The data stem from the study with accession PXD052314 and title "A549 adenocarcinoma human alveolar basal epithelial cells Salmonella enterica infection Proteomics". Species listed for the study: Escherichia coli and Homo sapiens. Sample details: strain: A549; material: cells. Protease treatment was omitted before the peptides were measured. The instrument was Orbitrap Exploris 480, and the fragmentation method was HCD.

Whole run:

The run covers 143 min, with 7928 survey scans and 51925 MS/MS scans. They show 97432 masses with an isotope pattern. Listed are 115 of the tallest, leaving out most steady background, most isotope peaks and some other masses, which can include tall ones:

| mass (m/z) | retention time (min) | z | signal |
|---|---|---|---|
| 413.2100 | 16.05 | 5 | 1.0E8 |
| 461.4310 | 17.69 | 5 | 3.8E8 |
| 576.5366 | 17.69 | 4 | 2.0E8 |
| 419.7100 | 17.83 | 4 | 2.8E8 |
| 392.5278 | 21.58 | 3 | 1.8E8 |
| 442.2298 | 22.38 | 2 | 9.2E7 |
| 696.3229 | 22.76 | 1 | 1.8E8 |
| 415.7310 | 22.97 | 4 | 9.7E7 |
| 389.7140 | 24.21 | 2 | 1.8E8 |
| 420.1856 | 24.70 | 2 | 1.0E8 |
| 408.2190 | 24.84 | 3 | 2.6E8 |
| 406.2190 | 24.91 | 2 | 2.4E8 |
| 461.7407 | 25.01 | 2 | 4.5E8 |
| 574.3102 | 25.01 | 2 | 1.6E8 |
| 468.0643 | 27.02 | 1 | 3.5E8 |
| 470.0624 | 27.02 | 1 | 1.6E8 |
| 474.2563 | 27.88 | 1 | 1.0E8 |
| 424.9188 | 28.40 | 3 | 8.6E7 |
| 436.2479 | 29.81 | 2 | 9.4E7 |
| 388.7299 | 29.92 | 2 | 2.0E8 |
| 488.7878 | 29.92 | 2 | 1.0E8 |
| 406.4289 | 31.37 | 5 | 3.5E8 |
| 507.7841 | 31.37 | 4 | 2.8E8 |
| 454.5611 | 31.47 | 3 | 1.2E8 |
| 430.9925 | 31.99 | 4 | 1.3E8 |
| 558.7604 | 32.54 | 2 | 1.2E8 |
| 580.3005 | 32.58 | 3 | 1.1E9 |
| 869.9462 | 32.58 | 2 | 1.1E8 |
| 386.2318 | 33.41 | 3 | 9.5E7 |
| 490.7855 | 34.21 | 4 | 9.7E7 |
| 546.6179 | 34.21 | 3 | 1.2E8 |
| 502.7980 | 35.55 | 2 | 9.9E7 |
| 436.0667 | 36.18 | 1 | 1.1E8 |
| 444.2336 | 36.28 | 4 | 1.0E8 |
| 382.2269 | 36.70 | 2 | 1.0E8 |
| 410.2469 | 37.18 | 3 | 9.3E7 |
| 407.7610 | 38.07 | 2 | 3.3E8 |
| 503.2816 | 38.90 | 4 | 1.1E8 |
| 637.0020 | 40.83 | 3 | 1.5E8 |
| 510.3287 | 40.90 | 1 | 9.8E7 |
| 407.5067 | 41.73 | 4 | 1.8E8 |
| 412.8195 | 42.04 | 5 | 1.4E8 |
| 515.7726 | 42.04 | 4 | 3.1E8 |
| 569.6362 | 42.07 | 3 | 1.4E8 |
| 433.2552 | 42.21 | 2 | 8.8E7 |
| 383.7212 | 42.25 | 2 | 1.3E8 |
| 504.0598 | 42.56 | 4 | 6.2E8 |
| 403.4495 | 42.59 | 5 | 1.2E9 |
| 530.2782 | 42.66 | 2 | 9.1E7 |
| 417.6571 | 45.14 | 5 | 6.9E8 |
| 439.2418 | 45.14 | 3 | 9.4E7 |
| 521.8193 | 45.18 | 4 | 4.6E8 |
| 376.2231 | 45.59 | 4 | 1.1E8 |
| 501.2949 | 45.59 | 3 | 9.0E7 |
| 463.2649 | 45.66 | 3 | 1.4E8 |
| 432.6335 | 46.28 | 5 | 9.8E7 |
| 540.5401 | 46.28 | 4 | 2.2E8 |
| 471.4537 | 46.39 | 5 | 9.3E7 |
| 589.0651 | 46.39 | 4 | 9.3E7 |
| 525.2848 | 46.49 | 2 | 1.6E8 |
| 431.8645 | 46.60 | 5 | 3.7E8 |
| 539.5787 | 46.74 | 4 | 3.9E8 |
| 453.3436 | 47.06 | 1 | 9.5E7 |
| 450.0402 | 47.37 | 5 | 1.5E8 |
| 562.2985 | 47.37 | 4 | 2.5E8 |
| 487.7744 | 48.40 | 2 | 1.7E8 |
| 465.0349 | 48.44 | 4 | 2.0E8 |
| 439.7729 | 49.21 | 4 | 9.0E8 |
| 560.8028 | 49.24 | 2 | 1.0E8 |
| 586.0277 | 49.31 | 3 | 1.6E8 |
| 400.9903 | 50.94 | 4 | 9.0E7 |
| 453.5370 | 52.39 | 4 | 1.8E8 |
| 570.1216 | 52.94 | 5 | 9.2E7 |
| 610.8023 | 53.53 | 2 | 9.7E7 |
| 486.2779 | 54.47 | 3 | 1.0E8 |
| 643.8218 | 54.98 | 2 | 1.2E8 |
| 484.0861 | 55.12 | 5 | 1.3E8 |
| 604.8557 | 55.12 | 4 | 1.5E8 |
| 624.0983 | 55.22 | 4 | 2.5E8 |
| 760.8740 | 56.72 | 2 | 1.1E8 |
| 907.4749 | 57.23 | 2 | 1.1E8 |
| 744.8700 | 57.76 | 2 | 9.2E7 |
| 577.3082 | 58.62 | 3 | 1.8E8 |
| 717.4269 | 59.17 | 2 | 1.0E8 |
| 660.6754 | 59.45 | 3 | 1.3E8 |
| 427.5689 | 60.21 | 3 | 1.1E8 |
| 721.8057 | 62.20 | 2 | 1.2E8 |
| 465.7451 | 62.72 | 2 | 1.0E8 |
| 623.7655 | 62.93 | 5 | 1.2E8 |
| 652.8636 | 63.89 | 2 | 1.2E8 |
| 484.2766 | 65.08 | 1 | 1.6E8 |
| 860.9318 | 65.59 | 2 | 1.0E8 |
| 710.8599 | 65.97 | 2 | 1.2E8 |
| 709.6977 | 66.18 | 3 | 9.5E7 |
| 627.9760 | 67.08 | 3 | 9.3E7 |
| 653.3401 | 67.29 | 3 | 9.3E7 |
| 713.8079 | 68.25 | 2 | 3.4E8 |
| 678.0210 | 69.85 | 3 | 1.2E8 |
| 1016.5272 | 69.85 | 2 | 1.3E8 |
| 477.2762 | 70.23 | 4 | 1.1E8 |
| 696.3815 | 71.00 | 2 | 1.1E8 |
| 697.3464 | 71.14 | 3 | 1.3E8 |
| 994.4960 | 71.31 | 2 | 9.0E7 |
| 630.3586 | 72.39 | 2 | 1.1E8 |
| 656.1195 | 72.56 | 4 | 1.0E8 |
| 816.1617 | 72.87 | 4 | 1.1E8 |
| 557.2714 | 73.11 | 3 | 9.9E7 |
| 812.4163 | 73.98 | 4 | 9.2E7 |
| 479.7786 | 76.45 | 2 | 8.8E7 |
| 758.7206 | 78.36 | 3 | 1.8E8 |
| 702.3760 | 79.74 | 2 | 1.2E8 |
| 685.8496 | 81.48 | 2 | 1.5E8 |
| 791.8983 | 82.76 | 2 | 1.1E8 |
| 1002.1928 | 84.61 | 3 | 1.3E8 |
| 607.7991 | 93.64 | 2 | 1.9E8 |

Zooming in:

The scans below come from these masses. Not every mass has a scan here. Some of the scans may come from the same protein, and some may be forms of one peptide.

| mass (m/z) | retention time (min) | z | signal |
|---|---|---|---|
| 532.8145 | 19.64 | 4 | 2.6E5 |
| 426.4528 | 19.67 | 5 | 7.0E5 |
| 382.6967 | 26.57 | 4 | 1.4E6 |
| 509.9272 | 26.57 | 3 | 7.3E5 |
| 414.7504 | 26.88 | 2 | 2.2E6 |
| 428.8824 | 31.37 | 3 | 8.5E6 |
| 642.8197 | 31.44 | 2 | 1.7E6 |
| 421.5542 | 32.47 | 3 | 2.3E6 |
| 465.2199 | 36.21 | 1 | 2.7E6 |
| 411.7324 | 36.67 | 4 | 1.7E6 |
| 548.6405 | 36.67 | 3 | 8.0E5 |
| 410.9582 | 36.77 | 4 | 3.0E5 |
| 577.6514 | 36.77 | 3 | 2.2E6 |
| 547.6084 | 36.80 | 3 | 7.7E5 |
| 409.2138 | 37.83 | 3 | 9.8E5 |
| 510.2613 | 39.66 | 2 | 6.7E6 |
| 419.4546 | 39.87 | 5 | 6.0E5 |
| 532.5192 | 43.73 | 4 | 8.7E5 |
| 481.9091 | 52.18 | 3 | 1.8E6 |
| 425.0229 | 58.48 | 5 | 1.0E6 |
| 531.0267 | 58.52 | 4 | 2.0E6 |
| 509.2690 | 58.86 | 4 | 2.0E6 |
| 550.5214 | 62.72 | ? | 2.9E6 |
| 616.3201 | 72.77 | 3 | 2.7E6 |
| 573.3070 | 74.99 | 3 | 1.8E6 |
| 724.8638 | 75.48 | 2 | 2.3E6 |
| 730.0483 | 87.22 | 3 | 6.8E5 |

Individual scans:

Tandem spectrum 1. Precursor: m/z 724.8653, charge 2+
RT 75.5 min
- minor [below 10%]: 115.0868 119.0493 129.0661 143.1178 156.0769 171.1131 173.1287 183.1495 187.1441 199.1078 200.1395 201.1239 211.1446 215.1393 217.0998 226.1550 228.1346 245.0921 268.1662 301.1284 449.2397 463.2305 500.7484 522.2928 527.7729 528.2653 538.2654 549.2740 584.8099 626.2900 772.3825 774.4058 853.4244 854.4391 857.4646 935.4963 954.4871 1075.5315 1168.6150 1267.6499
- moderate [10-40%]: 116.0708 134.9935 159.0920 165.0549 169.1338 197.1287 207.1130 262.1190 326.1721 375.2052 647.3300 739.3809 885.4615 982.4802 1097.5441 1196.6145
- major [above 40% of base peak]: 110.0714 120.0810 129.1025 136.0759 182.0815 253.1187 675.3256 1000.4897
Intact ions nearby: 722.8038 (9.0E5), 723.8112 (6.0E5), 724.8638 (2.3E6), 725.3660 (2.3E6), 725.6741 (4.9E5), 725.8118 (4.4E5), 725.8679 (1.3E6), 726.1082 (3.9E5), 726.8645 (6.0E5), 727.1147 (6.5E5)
Identified fragments: {"y1 +Y": 182.0815, "y2 +A": 253.1187, "y4 +PV": 449.2397, "y7 +PLD": 774.4058, "b2 +FN": 262.1190, "b3 +I": 375.2052, "b4 +Y": 538.2654, "b5 +H": 675.3256, "b6 +P": 772.3825, "b7 +L": 885.4615, "b8 +D": 1000.4897, "b8^2": 500.7484, "b9 +P": 1097.5441, "b9^2": 549.2740, "b10 +V": 1196.6145, "b11 +A": 1267.6499, "b2-NH3": 245.0921, "b8-H2O": 982.4802, "a5": 647.3300, "a7": 857.4646, "a10": 1168.6150, "internal-VA-CO": 143.1178, "internal-PV-CO": 169.1338, "internal-VA": 171.1131, "internal-PL-CO": 183.1495, "internal-PV": 197.1287, "internal-NI-CO": 200.1395, "internal-PL": 211.1446, "internal-NI": 228.1346, "internal-PVA": 268.1662, "internal-YH": 301.1284, "internal-PLD": 326.1721, "internal-HPLD": 463.2305, "internal-PLDPV": 522.2928, "imm H": 110.0714, "imm F": 120.0810, "imm Y": 136.0759}
Potential peptides:
* FNIYHPLDPVAY (99%)

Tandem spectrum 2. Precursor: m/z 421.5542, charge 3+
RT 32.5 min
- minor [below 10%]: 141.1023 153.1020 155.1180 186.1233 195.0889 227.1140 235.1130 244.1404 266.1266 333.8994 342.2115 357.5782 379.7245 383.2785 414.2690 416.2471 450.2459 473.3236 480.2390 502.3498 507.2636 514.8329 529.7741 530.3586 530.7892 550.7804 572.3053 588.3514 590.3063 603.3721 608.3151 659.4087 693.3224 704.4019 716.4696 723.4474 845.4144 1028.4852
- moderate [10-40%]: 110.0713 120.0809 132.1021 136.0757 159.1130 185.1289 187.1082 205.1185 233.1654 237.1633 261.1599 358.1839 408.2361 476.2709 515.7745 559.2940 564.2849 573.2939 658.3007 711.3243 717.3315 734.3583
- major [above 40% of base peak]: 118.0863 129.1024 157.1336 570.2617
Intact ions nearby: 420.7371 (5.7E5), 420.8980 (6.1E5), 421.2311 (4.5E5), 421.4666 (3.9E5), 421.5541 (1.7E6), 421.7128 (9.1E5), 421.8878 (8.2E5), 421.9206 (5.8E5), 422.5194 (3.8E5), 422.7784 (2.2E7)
Identified fragments: {"y1 +V": 118.0863, "y2 +S": 205.1185, "b2 +SR": 244.1404, "b3 +N": 358.1839, "b5 +PD": 570.2617, "b6 +F": 717.3315, "b9^2 +KGG": 480.2390, "b10^2 +V": 529.7741, "b11^2 +S": 573.2939, "y2-H2O": 187.1082, "b2-NH3": 227.1140, "b11-H2O^2": 564.2849, "internal-KGGV": 342.2115, "imm F": 120.0809}
Potential peptides:
* SRNPDFKGGVSV (99%)

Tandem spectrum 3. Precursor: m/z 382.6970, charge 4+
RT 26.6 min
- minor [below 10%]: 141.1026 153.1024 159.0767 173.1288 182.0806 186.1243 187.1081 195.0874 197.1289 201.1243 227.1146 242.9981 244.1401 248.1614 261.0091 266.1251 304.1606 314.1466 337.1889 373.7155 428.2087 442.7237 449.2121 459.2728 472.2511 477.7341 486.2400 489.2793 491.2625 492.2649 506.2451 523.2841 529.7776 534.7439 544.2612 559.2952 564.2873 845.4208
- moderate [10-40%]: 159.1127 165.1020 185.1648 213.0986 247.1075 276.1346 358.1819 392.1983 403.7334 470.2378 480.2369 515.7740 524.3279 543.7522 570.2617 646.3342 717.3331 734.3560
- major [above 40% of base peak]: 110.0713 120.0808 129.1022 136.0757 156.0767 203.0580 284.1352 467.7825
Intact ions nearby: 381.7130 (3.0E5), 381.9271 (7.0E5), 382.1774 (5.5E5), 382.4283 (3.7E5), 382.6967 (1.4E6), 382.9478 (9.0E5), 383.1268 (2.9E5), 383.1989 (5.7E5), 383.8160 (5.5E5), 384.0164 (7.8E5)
Compared with scan 2, the neutral mass is about 265.12 Da heavier. Shared peaks include scan 2's b2, b3, b5, b6, b9^2 and b10^2. Moved by the same mass: scan 2's y2 to 470.2378 (y5 here).
Identified fragments: {"y1 +H": 156.0767, "y2 +G": 213.0986, "y3 +A": 284.1352, "y5 +SV": 470.2378, "b2 +SR": 244.1401, "b3 +N": 358.1819, "b5 +PD": 570.2617, "b6 +F": 717.3331, "b7 +K": 845.4208, "b9^2 +GG": 480.2369, "b10^2 +V": 529.7776, "y2-H2O": 195.0874, "y3-H2O": 266.1251, "b2-NH3": 227.1146, "b8-H2O^2": 442.7237, "b11-H2O^2": 564.2873, "internal-VS-CO": 159.1127, "internal-KG": 186.1243, "internal-VS": 187.1081, "imm H": 110.0713, "imm F": 120.0808}
Potential peptides:
* SRNPDFKGGVSVAGH (99%)

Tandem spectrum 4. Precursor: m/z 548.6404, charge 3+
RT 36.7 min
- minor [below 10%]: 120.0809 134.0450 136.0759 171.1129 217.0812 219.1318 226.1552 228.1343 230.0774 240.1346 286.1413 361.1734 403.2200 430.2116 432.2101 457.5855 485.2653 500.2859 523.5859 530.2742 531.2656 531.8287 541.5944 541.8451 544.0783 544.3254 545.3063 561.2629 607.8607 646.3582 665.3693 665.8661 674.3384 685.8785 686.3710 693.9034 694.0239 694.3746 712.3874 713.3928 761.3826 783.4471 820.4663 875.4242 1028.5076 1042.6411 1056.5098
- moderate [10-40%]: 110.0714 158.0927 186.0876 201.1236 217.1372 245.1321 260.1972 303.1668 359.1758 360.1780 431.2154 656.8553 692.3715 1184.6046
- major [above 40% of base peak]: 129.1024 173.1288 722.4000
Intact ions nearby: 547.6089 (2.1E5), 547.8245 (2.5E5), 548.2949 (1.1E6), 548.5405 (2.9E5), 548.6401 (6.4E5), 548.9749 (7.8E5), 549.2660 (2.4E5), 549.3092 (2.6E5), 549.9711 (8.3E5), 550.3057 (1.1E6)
Identified fragments: {"y2 +KI": 260.1972, "y9": 1042.6411, "y11^2 +AT": 607.8607, "y14^2 +GGD": 722.4000, "b2 +SL": 201.1236, "y14-H2O^2": 713.3928, "b3-H2O": 240.1346, "a2": 173.1288, "internal-LGG": 228.1343, "internal-GGD": 230.0774}
Potential peptides:
* SLGGDATGVDRNIKKI (90%)

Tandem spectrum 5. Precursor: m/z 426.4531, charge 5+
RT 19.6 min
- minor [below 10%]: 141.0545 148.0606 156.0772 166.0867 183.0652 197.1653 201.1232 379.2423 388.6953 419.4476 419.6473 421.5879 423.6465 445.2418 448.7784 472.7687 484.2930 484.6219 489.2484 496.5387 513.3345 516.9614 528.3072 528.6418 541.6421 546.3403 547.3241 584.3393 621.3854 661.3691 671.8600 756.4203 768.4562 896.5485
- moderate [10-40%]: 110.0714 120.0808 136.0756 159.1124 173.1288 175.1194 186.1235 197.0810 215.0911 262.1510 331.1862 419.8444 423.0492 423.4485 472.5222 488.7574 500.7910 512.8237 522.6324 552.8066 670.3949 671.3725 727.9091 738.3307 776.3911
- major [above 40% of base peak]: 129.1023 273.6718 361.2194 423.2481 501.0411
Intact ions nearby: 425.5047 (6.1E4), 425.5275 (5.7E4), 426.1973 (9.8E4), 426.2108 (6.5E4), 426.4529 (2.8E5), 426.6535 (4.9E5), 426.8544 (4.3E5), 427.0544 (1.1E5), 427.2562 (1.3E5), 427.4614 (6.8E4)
Identified fragments: {"y1 +R": 175.1194, "y2 +S": 262.1510, "y3 +V": 361.2194, "y5 +GK": 546.3403, "y5^2": 273.6718, "y6 +D": 661.3691, "y6^2": 331.1862, "y7 +D": 776.3911, "y7^2": 388.6953, "y8^2 +L": 445.2418, "y9^2 +S": 488.7574, "y10^2 +K": 552.8066, "b7": 896.5485, "b7^2": 448.7784, "b8^2 +K": 512.8237, "b13^3": 528.3072, "p-NH3^5": 423.0492, "imm H": 110.0714, "imm F": 120.0808, "p-NH3^5+i": 423.2481, "p-NH3^5+2i": 423.4485, "p-NH3^5+3i": 423.6465, "b13^3+i": 528.6418}
Potential peptides:
* KLLRTHFKKSLDDGKVSR (99%)

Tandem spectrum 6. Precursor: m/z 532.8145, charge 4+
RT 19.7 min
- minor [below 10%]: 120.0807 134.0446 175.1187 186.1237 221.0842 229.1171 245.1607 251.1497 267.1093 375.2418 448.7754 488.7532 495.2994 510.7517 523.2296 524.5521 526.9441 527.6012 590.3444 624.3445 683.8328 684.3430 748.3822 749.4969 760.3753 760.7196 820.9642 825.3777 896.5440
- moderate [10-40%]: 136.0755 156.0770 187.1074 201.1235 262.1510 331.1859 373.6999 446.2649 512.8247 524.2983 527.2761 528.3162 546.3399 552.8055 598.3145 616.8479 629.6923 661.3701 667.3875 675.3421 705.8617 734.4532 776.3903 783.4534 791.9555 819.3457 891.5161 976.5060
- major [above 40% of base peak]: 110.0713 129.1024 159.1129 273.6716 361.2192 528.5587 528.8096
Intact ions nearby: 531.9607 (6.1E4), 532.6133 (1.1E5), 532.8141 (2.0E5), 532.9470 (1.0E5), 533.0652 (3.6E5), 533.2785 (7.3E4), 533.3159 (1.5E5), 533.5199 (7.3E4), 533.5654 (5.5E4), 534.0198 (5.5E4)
The same neutral mass as scan 5, at another charge and at about the same time. The peaks in common include that scan's y3, y5, y5^2, y6, y6^2, y7, y9^2 and y10^2.
Identified fragments: {"y1 +R": 175.1187, "y2 +S": 262.1510, "y3 +V": 361.2192, "y4^2 +K": 245.1607, "y5 +G": 546.3399, "y5^2": 273.6716, "y6 +D": 661.3701, "y6^2": 331.1859, "y7 +D": 776.3903, "y9 +SL": 976.5060, "y9^2": 488.7532, "y10^2 +K": 552.8055, "y11^2 +K": 616.8479, "y16^3": 629.6923, "y17^3 +L": 667.3875, "b6^2": 375.2418, "b7 +F": 896.5440, "b7^2": 448.7754, "b8^2 +K": 512.8247, "b12^2": 734.4532, "b13^2 +D": 791.9555, "b13^3": 528.3162, "b13-NH3^2": 783.4534, "p-NH3^4": 528.5587, "internal-VS-CO": 159.1129, "internal-GK": 186.1237, "internal-VS": 187.1074, "internal-SL": 201.1235, "internal-LD": 229.1171, "imm H": 110.0713, "imm F": 120.0807, "p-NH3^4+i": 528.8096}
Potential peptides:
* KLLRTHFKKSLDDGKVSR (99%)

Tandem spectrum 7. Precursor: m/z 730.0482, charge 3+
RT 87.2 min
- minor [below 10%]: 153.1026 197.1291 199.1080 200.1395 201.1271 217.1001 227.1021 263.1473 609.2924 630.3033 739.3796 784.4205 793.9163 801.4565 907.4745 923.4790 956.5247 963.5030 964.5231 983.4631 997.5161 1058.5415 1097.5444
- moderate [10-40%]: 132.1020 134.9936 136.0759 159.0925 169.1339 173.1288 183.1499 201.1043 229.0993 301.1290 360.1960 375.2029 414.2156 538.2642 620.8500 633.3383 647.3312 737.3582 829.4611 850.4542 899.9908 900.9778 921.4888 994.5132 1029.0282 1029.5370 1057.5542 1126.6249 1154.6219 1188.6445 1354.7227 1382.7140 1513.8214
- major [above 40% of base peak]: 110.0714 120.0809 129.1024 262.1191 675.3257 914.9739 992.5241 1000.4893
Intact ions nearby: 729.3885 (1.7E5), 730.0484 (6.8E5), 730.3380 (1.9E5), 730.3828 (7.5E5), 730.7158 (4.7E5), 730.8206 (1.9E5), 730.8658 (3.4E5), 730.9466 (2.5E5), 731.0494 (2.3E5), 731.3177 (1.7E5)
Against scan 1, the neutral mass is about 739.41 Da heavier. The peaks in common include scan 1's b2, b3, b4, b5, b8 and b9. Shifted by that mass: scan 1's y1 to 921.4888 (y7 here), y2 to 992.5241 (y8 here), y4 to 1188.6445 (y10 here), y7 to 1513.8214 (y13 here).
Identified fragments: {"y1 +I": 132.1020, "y3 +PM": 360.1960, "y7": 921.4888, "y8 +A": 992.5241, "y10 +PV": 1188.6445, "y13 +PLD": 1513.8214, "y15^2 +YH": 907.4745, "b2 +FN": 262.1191, "b3 +I": 375.2029, "b4 +Y": 538.2642, "b5 +H": 675.3257, "b8 +PLD": 1000.4893, "b9 +P": 1097.5444, "b13^2": 793.9163, "b14^2 +L": 850.4542, "b15^2 +E": 914.9739, "b16^2 +P": 963.5030, "b17^2 +M": 1029.0282, "b8-NH3": 983.4631, "a5": 647.3312, "internal-PV-CO": 169.1339, "internal-PV": 197.1291, "internal-EP-CO": 199.1080, "internal-PM-CO": 201.1043, "internal-EP": 227.1021, "internal-PM": 229.0993, "internal-YH": 301.1290, "internal-IYH": 414.2156, "imm H": 110.0714, "imm F": 120.0809, "imm Y": 136.0759, "b17^2+i": 1029.5370}
Potential peptides:
* FNIYHPLDPVAYRLEPMI (99%)

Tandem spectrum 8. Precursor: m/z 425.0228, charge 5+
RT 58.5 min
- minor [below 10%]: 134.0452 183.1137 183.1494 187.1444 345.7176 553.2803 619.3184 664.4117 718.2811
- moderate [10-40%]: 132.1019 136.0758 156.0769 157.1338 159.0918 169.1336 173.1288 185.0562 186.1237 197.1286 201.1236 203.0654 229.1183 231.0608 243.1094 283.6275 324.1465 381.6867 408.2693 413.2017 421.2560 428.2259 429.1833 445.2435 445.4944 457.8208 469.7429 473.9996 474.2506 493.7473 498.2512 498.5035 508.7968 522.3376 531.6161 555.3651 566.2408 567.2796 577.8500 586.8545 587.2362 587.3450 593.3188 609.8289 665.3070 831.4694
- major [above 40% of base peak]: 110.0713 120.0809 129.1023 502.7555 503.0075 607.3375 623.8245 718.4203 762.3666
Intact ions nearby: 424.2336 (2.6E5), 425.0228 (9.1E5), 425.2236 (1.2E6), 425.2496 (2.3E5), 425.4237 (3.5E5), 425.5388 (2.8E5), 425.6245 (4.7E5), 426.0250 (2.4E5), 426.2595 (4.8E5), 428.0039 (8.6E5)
Identified fragments: {"y2 +HS": 243.1094, "y3 +W": 429.1833, "y4 +H": 566.2408, "y4^2": 283.6275, "y5 +V": 665.3070, "y6 +P": 762.3666, "y6^2": 381.6867, "y13^3": 531.6161, "y15^3 +GK": 593.3188, "b2 +LD": 229.1183, "b11^2": 623.8245, "y8-H2O^2": 502.7555, "y9-H2O^2": 567.2796, "a2": 201.1236, "imm H": 110.0713, "imm F": 120.0809, "imm W": 159.0918}
Potential peptides:
* LDDGKVSRVEFLPVHWHS (99%)

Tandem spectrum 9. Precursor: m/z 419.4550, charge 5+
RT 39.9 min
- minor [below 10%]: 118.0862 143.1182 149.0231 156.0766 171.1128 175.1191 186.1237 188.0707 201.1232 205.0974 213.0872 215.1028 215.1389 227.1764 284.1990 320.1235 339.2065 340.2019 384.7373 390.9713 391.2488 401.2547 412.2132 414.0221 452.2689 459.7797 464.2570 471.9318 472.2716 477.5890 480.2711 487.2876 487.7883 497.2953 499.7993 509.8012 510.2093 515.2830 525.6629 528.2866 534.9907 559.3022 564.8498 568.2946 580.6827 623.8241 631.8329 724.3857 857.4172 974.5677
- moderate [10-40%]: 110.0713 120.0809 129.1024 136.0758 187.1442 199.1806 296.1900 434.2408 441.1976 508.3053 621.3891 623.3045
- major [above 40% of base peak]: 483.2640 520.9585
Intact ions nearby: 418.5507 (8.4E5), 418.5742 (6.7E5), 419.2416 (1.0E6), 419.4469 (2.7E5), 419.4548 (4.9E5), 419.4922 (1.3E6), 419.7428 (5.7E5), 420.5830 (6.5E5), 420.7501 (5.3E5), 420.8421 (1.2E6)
Identified fragments: {"y1 +R": 175.1191, "y6^2": 391.2488, "y7^2 +H": 459.7797, "y8^2 +P": 508.3053, "y8^3": 339.2065, "y9^2 +I": 564.8498, "y10^2 +L": 621.3891, "b2 +PD": 213.0872, "b4 +LD": 441.1976, "imm H": 110.0713}
Potential peptides:
* PDLDLKAVLIPHHKGRKR (90%)

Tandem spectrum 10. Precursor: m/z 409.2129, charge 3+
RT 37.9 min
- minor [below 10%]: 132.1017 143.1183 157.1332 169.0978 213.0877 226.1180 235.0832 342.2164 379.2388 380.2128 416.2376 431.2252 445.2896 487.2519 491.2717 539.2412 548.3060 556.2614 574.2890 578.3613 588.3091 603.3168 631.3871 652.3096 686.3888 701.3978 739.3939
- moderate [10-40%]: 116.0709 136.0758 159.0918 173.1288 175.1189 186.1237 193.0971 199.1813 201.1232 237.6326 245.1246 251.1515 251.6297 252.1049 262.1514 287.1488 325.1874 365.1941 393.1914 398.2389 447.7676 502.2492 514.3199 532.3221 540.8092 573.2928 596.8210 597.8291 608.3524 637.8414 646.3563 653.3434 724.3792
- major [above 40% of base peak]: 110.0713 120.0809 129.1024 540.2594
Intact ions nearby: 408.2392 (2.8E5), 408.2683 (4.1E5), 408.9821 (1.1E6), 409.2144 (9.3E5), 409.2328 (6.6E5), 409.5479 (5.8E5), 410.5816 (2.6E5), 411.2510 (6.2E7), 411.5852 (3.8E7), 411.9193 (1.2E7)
Identified fragments: {"y1 +R": 175.1189, "y2 +S": 262.1514, "y3 +M": 393.1914, "y4 +F": 540.2594, "y5 +L": 653.3434, "y6 +A": 724.3792, "y7^2 +H": 431.2252, "b2 +NH": 252.1049, "b3 +L": 365.1941, "b4 +H": 502.2492, "b4^2": 251.6297, "b5 +A": 573.2928, "b5^2": 287.1488, "y2-NH3": 245.1246, "b2-NH3": 235.0832, "b5-NH3": 556.2614, "internal-HL": 251.1515, "imm H": 110.0713, "imm F": 120.0809}
Potential peptides:
* NHLHALFMSR (99%)

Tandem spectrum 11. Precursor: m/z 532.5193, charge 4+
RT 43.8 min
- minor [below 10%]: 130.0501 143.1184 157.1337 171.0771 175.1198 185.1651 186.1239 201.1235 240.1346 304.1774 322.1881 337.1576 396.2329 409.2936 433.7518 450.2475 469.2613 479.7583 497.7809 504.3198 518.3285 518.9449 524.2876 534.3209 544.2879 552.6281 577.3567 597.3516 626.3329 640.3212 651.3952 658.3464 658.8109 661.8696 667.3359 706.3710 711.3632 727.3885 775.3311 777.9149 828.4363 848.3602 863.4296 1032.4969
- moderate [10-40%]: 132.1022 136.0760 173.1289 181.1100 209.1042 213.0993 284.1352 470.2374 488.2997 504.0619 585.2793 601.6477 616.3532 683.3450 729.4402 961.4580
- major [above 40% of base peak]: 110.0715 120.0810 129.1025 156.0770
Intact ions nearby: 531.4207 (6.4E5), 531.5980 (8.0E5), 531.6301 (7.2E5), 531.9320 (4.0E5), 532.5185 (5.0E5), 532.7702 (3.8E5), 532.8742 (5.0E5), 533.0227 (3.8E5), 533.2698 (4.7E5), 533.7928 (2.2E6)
Relative to scan 3, this peptide measures about 599.29 Da heavier. Shared peaks include that scan's y1, y2, y3 and y5.
Identified fragments: {"y1 +H": 156.0770, "y2 +G": 213.0993, "y3 +A": 284.1352, "y5 +SV": 470.2374, "y7 +GV": 626.3329, "y8 +G": 683.3450, "y10^2 +FK": 479.7583, "y18^3": 640.3212, "b2 +HA": 209.1042, "b3 +L": 322.1881, "b4 +F": 469.2613, "b10^2": 585.2793, "b11^2 +F": 658.8109, "b3-H2O": 304.1774, "a2": 181.1100, "internal-KG": 186.1239, "imm H": 110.0715, "imm F": 120.0810}
Potential peptides:
* HALFMSRNPDFKGGVSVAGH (99%)

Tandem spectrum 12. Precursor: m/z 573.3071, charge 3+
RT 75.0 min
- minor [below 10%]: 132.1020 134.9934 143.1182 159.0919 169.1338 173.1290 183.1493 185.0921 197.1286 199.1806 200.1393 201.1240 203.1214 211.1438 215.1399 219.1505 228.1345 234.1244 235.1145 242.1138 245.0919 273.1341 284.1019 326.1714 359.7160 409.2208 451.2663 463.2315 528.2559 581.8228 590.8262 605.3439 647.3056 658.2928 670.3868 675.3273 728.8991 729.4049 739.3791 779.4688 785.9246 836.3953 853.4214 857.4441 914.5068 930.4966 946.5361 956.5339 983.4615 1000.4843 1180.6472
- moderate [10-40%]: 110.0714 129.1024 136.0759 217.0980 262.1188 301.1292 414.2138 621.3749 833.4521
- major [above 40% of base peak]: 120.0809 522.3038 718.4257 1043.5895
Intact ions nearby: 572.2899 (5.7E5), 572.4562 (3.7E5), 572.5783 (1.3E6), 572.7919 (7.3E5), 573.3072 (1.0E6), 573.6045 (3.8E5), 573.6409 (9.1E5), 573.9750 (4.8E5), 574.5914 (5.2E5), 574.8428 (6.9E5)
Compared with scan 1, the neutral mass is about 269.18 Da heavier. Shared peaks include that scan's b2, b5 and b8. Shifted by that mass: scan 1's y1 to 451.2663 (y3 here), y2 to 522.3038 (y4 here), y4 to 718.4257 (y6 here), y7 to 1043.5895 (y9 here).
Identified fragments: {"y1 +L": 132.1020, "y3 +YR": 451.2663, "y4 +A": 522.3038, "y5 +V": 621.3749, "y6 +P": 718.4257, "y6^2": 359.7160, "y7 +D": 833.4521, "y8 +L": 946.5361, "y9 +P": 1043.5895, "y10 +H": 1180.6472, "y10^2": 590.8262, "y12^2 +IY": 728.8991, "y13^2 +N": 785.9246, "b2 +FN": 262.1188, "b5 +IYH": 675.3273, "b8 +PLD": 1000.4843, "y10-H2O^2": 581.8228, "b2-NH3": 245.0919, "b5-NH3": 658.2928, "b8-NH3": 983.4615, "a2": 234.1244, "internal-PV-CO": 169.1338, "internal-PL-CO": 183.1493, "internal-PV": 197.1286, "internal-NI-CO": 200.1393, "internal-PL": 211.1438, "internal-NI": 228.1345, "internal-YH-CO": 273.1341, "internal-YH": 301.1292, "internal-PLD": 326.1714, "internal-IYH": 414.2138, "internal-HPLD": 463.2315, "internal-NIYH": 528.2559, "imm H": 110.0714, "imm F": 120.0809, "imm Y": 136.0759, "y12^2+i": 729.4049}
Potential peptides:
* FNIYHPLDPVAYRL (99%)

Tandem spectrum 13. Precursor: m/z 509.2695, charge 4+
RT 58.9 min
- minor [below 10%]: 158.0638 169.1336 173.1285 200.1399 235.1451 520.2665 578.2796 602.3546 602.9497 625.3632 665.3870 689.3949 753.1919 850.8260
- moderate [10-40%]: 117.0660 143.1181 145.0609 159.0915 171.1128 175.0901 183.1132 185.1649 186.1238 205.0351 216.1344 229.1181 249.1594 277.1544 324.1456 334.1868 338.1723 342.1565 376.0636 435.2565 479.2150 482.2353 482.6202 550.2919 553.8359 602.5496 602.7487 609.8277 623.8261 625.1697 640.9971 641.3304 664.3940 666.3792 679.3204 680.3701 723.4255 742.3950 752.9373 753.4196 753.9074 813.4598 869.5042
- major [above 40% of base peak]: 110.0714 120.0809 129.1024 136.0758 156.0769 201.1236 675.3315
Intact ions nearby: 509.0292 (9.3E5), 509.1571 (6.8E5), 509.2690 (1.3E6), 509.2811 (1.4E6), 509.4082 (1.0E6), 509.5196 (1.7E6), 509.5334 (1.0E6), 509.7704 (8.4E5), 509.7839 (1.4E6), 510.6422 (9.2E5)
Against scan 8, this peptide measures about 87.03 Da lighter. Recurring here: scan 8's b2 and b11^2. Moved by the same mass: scan 8's y2 to 156.0769 (y1 here), y3 to 342.1565 (y2 here), y4 to 479.2150 (y3 here), y5 to 578.2796 (y4 here), y6 to 675.3315 (y5 here).
Identified fragments: {"y1 +H": 156.0769, "y2 +W": 342.1565, "y3 +H": 479.2150, "y4 +V": 578.2796, "y5 +P": 675.3315, "y5^2": 338.1723, "y16^3": 640.9971, "b2 +LD": 229.1181, "b10^2": 550.2919, "b11^2 +F": 623.8261, "b12^2 +L": 680.3701, "y2-H2O": 324.1456, "a2": 201.1236, "internal-PVH": 334.1868, "internal-PVHW": 520.2665, "imm H": 110.0714, "imm F": 120.0809, "imm W": 159.0915, "y16^3+i": 641.3304}
Potential peptides:
* LDDGKVSRVEFLPVHWH (99%)

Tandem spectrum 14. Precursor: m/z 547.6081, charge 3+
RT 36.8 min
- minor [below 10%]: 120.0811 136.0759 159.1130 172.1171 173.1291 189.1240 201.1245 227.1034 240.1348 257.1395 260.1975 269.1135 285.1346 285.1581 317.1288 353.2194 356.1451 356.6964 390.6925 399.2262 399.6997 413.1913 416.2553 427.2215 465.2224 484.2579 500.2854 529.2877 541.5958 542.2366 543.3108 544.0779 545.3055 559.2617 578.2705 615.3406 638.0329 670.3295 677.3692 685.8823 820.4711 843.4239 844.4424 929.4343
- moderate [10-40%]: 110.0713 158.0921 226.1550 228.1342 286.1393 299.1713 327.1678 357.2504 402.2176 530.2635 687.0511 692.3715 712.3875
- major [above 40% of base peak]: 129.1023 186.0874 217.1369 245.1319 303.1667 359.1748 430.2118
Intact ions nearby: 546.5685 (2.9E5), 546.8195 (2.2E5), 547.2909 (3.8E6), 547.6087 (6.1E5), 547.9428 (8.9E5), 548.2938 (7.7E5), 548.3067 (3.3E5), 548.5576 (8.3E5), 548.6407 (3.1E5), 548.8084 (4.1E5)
Identified fragments: {"y2 +KL": 260.1975, "y3 +P": 357.2504, "y5 +EE": 615.3406, "y6 +P": 712.3875, "y6^2": 356.6964, "y7 +M": 843.4239, "b2 +HF": 285.1346, "b3 +Q": 413.1913, "b4 +E": 542.2366, "b5 +K": 670.3295, "b6^2 +Q": 399.6997, "b7 +M": 929.4343, "b7^2": 465.2224, "b9^2 +PE": 578.2705, "y5-H2O^2": 299.1713, "b6-H2O^2": 390.6925, "a2": 257.1395, "p-H2O^3": 541.5958, "imm H": 110.0713, "imm F": 120.0811}
Potential peptides:
* HFQEKQMPEEPKL (99%)

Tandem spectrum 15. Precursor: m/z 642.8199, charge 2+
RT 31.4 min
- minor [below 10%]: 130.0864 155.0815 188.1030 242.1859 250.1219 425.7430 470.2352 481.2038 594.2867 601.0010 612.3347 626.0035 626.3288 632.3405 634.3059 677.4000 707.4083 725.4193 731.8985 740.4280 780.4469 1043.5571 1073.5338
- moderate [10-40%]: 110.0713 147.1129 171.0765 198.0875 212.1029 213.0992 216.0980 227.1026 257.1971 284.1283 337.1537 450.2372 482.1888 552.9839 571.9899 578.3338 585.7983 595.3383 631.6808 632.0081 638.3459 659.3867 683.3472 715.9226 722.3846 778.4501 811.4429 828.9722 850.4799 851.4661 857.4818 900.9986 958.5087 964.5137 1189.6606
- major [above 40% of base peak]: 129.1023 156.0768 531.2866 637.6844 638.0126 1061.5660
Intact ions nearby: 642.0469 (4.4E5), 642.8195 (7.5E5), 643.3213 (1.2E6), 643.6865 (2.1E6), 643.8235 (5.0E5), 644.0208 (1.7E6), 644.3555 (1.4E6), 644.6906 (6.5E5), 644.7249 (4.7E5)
Against scan 3, the neutral mass is about 243.13 Da lighter. Recurring here: that scan's y1, y2 and y5.
Identified fragments: {"y1 +H": 156.0768, "y2 +G": 213.0992, "y5 +SVA": 470.2352, "y7 +GV": 626.3288, "y8 +G": 683.3472, "y9 +K": 811.4429, "y10 +F": 958.5087, "y11 +D": 1073.5338, "y12^2 +P": 585.7983, "b2 +NP": 212.1029, "p-NH3^2": 634.3059, "imm H": 110.0713}
Potential peptides:
* NPDFKGGVSVAGH (99%)

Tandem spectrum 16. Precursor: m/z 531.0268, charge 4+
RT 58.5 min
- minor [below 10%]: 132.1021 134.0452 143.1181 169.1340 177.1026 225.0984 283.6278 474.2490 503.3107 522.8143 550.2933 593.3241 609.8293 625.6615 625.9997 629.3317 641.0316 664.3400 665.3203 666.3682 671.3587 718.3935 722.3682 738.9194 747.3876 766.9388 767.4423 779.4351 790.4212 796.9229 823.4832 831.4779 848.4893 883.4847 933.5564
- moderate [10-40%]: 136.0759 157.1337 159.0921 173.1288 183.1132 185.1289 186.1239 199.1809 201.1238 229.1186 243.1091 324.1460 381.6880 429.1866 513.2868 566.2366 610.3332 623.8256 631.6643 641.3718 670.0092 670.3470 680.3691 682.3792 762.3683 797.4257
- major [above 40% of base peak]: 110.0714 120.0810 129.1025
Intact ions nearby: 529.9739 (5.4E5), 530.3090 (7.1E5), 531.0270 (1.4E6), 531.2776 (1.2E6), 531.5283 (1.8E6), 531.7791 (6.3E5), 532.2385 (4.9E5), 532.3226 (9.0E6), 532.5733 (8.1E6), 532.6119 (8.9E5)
The same neutral mass as scan 8, at another charge and at about the same time. The peaks in common include that scan's b11^2, y2, y3, y4^2, y5, y6, y6^2 and y15^3.
Identified fragments: {"y2 +HS": 243.1091, "y3 +W": 429.1866, "y4^2 +H": 283.6278, "y5 +V": 665.3203, "y6 +P": 762.3683, "y6^2": 381.6880, "y12^2": 747.3876, "y13^2 +V": 796.9229, "y15^3 +GK": 593.3241, "y16^3 +D": 631.6643, "y17^3 +D": 670.0092, "b2 +LD": 229.1186, "b10^2": 550.2933, "b11^2 +F": 623.8256, "b12^2 +L": 680.3691, "y2-H2O": 225.0984, "b12-H2O^2": 671.3587, "a2": 201.1238, "internal-GK": 186.1239, "internal-HW": 324.1460, "imm H": 110.0714, "imm F": 120.0810, "imm W": 159.0921, "y17^3+i": 670.3470, "y13^2+i": 797.4257}
Potential peptides:
* LDDGKVSRVEFLPVHWHS (99%)

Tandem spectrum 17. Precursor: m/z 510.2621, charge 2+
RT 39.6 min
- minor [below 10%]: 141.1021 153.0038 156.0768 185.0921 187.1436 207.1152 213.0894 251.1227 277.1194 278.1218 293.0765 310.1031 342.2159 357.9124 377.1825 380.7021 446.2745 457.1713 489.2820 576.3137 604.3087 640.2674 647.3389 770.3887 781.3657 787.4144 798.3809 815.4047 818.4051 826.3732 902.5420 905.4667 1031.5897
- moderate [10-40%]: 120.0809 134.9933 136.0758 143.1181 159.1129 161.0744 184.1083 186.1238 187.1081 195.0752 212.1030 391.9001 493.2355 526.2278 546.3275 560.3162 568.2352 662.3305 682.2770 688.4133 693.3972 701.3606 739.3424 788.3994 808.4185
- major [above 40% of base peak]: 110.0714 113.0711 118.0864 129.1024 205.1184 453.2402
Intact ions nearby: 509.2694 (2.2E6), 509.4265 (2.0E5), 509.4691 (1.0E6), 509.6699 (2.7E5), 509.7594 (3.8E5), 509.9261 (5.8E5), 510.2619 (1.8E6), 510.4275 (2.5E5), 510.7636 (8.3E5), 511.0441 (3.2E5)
Against scan 15, the neutral mass is about 265.12 Da lighter. Shared peaks include scan 15's b2. Shifted by that mass, divided by the ion's charge: that scan's y5 to 205.1184 (y2 here), y9 to 546.3275 (y6 here), y10 to 693.3972 (y7 here), y11 to 808.4185 (y8 here), y12^2 to 453.2402 (y9^2 here).
Identified fragments: {"y1 +V": 118.0864, "y2 +S": 205.1184, "y6": 546.3275, "y7 +F": 693.3972, "y8 +D": 808.4185, "y9 +P": 905.4667, "y9^2": 453.2402, "b2 +NP": 212.1030, "b8": 815.4047, "y2-H2O": 187.1081, "b2-NH3": 195.0752, "b3-NH3": 310.1031, "b4-NH3": 457.1713, "b8-NH3": 798.3809, "a2": 184.1083, "a8": 787.4144, "internal-KGGV": 342.2159, "imm F": 120.0809}
Potential peptides:
* NPDFKGGVSV (99%)

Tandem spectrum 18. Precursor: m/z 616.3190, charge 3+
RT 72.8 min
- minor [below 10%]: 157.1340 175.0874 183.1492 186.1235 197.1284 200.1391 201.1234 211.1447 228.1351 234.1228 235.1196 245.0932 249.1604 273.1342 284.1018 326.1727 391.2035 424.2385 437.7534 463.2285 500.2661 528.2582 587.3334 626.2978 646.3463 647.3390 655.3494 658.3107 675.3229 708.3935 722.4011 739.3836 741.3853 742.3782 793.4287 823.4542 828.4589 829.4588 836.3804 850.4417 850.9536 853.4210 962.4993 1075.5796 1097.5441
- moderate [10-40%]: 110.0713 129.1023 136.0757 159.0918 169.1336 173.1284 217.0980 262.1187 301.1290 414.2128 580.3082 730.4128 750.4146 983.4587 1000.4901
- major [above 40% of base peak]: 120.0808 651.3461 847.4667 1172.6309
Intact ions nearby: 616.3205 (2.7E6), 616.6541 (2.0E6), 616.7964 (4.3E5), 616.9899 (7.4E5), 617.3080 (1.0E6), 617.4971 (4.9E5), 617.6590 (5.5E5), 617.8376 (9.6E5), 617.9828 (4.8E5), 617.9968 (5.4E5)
Relative to scan 12, the neutral mass is about 129.04 Da heavier. The peaks in common include that scan's b2, b5 and b8. Shifted by that mass, divided by the ion's charge: that scan's y3 to 580.3082 (y4 here), y4 to 651.3461 (y5 here), y5 to 750.4146 (y6 here), y6 to 847.4667 (y7 here), y6^2 to 424.2385 (y7^2 here).
Identified fragments: {"y4": 580.3082, "y5 +A": 651.3461, "y5^2": 326.1727, "y6 +V": 750.4146, "y7 +P": 847.4667, "y7^2": 424.2385, "y8 +D": 962.4993, "y9 +L": 1075.5796, "y10 +P": 1172.6309, "y11^2 +H": 655.3494, "y13^2 +IY": 793.4287, "b2 +FN": 262.1187, "b5 +IYH": 675.3229, "b8 +PLD": 1000.4901, "b9 +P": 1097.5441, "y7-H2O": 829.4588, "y11-H2O^2": 646.3463, "b2-NH3": 245.0932, "b8-NH3": 983.4587, "a2": 234.1228, "internal-PV-CO": 169.1336, "internal-PL-CO": 183.1492, "internal-PV": 197.1284, "internal-NI-CO": 200.1391, "internal-PL": 211.1447, "internal-NI": 228.1351, "internal-HP": 235.1196, "internal-YH-CO": 273.1342, "internal-YH": 301.1290, "internal-IYH": 414.2128, "internal-HPLD": 463.2285, "internal-NIYH": 528.2582, "internal-PVAYR": 587.3334, "imm H": 110.0713, "imm F": 120.0808, "imm Y": 136.0757}
Potential peptides:
* FNIYHPLDPVAYRLE (99%)

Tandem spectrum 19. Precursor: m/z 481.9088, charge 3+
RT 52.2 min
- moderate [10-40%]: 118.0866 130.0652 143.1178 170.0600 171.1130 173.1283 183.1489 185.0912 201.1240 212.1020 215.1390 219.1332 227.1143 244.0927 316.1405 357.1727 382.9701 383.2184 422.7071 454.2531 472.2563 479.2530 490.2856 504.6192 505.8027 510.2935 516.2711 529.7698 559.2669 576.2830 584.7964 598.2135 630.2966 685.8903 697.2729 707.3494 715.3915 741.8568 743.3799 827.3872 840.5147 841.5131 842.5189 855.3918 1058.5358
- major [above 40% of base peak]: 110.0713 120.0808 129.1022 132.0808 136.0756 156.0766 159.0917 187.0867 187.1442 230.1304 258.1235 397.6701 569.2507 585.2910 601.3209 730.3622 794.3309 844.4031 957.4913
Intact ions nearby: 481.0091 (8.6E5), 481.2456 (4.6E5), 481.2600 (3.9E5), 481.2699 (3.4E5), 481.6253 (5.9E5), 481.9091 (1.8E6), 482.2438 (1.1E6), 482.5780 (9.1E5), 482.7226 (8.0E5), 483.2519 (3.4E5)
Identified fragments: {"y1 +H": 156.0766, "y2 +A": 227.1143, "y3 +R": 383.2184, "y4 +A": 454.2531, "y5 +F": 601.3209, "y6 +E": 730.3622, "y7 +N": 844.4031, "y7^2": 422.7071, "y8 +L": 957.4913, "y8^2": 479.2530, "y9 +T": 1058.5358, "y9^2": 529.7698, "b2 +AW": 258.1235, "y6-NH3^2": 357.1727, "y7-NH3": 827.3872, "y10-H2O^2": 584.7964, "y10-NH3^2": 585.2910, "a2": 230.1304, "internal-TL-CO": 187.1442, "internal-TL": 215.1390, "internal-NE": 244.0927, "imm H": 110.0713, "imm F": 120.0808, "imm W": 159.0917}
Potential peptides:
* AWQTLNEFARAH (99%)

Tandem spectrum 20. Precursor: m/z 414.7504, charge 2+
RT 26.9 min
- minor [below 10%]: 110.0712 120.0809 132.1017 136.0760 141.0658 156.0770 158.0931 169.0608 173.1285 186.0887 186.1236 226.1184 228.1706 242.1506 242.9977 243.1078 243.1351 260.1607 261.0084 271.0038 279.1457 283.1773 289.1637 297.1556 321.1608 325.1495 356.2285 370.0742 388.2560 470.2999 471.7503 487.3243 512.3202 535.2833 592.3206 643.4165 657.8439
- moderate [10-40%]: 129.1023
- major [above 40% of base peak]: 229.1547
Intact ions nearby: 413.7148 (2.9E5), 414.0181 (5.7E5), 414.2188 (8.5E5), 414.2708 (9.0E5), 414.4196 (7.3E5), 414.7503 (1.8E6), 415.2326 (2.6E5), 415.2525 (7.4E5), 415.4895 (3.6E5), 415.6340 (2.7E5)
Identified fragments: {"y1 +L": 132.1017, "y2 +Q": 260.1607, "y3 +K": 388.2560, "y4 +V": 487.3243, "y6 +GV": 643.4165, "b2 +AN": 186.0887, "b3 +G": 243.1078, "y2-H2O": 242.1506, "y2-NH3": 243.1351, "y4-NH3": 470.2999, "b2-NH3": 169.0608, "b4-NH3": 325.1495, "a2": 158.0931}
Potential peptides:
* ANGVVKQL (90%)

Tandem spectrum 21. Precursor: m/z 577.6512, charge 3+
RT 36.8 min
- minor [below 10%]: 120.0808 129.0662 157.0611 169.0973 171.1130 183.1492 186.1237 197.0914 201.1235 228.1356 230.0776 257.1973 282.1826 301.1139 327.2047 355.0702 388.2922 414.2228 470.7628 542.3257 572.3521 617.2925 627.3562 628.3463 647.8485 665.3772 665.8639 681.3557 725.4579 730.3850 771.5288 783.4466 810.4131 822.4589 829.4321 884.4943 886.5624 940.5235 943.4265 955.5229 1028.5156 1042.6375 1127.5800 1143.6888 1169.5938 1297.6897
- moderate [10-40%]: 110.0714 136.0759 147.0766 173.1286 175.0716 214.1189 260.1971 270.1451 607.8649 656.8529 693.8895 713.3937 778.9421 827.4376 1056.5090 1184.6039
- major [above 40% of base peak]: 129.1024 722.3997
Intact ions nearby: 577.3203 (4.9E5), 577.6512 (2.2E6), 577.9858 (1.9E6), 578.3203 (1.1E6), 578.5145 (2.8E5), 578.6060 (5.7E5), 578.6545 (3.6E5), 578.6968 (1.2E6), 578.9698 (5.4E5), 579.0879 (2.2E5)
Relative to scan 4, this peptide measures about 87.03 Da heavier. Recurring here: scan 4's y2, y9, y11^2 and y14^2.
Identified fragments: {"y2 +KI": 260.1971, "y3 +K": 388.2922, "y9": 1042.6375, "y10 +T": 1143.6888, "y10^2": 572.3521, "y11^2 +A": 607.8649, "y12^2 +D": 665.3772, "y13^2 +G": 693.8895, "y14^2 +G": 722.3997, "y15^2 +L": 778.9421, "y16^2 +S": 822.4589, "b2 +SS": 175.0716, "y14-H2O^2": 713.3937, "b2-H2O": 157.0611, "b3-H2O": 270.1451, "a2": 147.0766, "internal-LG": 171.1130, "internal-SL-CO": 173.1286, "internal-SL": 201.1235, "internal-NI": 228.1356, "internal-GGD": 230.0776, "internal-KK": 257.1973, "internal-GGDA": 301.1139}
Potential peptides:
* SSLGGDATGVDRNIKKI (99%)

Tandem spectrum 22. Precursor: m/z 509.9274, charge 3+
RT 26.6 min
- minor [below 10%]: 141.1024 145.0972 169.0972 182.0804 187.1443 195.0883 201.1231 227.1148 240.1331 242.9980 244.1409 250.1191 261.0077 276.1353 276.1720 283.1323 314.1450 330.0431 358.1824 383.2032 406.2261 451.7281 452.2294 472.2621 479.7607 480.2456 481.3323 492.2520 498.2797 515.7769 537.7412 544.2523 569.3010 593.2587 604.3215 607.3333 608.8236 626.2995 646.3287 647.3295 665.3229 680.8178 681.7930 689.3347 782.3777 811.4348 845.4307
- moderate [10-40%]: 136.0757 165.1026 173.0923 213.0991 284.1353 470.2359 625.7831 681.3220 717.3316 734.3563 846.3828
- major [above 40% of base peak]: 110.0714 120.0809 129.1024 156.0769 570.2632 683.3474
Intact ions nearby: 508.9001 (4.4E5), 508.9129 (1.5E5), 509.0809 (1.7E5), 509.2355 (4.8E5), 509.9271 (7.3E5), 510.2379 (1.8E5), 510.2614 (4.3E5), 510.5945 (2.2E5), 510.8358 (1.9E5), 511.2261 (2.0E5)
The same neutral mass as scan 3, in a different charge state and at about the same time. The peaks in common include that scan's b3, b5, b6, b7, y1, y2, y3 and y5.
Identified fragments: {"y1 +H": 156.0769, "y2 +G": 213.0991, "y3 +A": 284.1353, "y4 +V": 383.2032, "y5 +S": 470.2359, "y6 +V": 569.3010, "y8 +GG": 683.3474, "y9 +K": 811.4348, "y9^2": 406.2261, "y10^2 +F": 479.7607, "b2 +SR": 244.1409, "b3 +N": 358.1824, "b5 +PD": 570.2632, "b6 +F": 717.3316, "b7 +K": 845.4307, "b8^2 +G": 451.7281, "y2-H2O": 195.0883, "y5-H2O": 452.2294, "b2-NH3": 227.1148, "a6": 689.3347, "internal-FK": 276.1720, "imm H": 110.0714, "imm F": 120.0809}
Potential peptides:
* SRNPDFKGGVSVAGH (99%)

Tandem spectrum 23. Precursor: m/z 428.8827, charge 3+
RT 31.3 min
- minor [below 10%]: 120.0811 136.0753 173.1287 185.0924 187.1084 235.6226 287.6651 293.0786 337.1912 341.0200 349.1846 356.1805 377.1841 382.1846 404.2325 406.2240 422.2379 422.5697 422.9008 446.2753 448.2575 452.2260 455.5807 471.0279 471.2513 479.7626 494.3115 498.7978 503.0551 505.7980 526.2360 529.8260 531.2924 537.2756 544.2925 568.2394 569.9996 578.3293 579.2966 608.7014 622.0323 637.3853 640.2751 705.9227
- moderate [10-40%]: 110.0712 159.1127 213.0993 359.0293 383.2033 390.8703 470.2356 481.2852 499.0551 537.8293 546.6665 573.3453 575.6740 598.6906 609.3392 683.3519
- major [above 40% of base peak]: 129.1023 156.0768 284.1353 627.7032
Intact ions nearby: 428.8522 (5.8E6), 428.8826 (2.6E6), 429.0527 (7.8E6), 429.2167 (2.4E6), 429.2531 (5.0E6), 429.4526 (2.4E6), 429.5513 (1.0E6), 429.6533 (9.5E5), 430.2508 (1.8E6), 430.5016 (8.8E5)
Same neutral mass as scan 15, at another charge and at about the same time. Shared peaks include that scan's y1, y2, y5 and y8.
Identified fragments: {"y1 +H": 156.0768, "y2 +G": 213.0993, "y3 +A": 284.1353, "y4 +V": 383.2033, "y5 +S": 470.2356, "y5^2": 235.6226, "y8 +GGV": 683.3519, "y9^2 +K": 406.2240, "y10^2 +F": 479.7626, "y11^2 +D": 537.2756, "y12^3 +P": 390.8703, "y5-H2O": 452.2260, "y10-NH3^2": 471.2513, "imm H": 110.0712, "imm F": 120.0811}
Potential peptides:
* NPDFKGGVSVAGH (99%)

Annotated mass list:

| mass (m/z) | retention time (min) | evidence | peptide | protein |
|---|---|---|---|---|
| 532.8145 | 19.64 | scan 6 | KLLRTHFKKSLDDGKVSR | SEC23IP |
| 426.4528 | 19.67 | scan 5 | KLLRTHFKKSLDDGKVSR | SEC23IP |
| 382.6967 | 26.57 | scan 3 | SRNPDFKGGVSVAGH | SEC23IP |
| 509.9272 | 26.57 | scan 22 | SRNPDFKGGVSVAGH | SEC23IP |
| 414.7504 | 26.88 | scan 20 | ANGVVKQL | SEC23IP |
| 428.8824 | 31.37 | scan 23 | NPDFKGGVSVAGH | SEC23IP |
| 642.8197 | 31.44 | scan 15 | NPDFKGGVSVAGH | SEC23IP |
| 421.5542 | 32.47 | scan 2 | SRNPDFKGGVSV | SEC23IP |
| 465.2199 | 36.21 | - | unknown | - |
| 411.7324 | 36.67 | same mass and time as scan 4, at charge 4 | SLGGDATGVDRNIKKI | SEC23IP |
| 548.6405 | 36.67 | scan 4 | SLGGDATGVDRNIKKI | SEC23IP |
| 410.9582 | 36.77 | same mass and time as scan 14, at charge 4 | HFQEKQMPEEPKL | SEC23IP |
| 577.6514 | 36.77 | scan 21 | SSLGGDATGVDRNIKKI | SEC23IP |
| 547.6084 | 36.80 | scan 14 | HFQEKQMPEEPKL | SEC23IP |
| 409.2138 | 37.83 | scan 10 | NHLHALFMSR | SEC23IP |
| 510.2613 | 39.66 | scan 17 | NPDFKGGVSV | SEC23IP |
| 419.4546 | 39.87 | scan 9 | PDLDLKAVLIPHHKGRKR | SEC23IP |
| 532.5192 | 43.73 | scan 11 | HALFMSRNPDFKGGVSVAGH | SEC23IP |
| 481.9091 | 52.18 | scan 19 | AWQTLNEFARAH | SEC23IP |
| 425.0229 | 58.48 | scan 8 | LDDGKVSRVEFLPVHWHS | SEC23IP |
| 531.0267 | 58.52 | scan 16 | LDDGKVSRVEFLPVHWHS | SEC23IP |
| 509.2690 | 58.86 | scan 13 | LDDGKVSRVEFLPVHWH | SEC23IP |
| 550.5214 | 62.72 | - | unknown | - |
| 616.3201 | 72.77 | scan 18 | FNIYHPLDPVAYRLE | SEC23IP |
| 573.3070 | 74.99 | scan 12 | FNIYHPLDPVAYRL | SEC23IP |
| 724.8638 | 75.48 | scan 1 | FNIYHPLDPVAY | SEC23IP |
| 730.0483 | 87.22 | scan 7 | FNIYHPLDPVAYRLEPMI | SEC23IP |

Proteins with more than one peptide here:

- Scans 1, 2, 3, 4, 5, 6, 7, 8, 9, 10, 11, 12, 13, 14, 15, 16, 17, 18, 19, 20, 21, 22 and 23: 19 peptides of SEC23-interacting protein (SEC23IP, Q9Y6Y8). These scans cover residues 477-520, 560-582, 611-631, 818-835, 837-854 and 881-892 of its 1000 residues.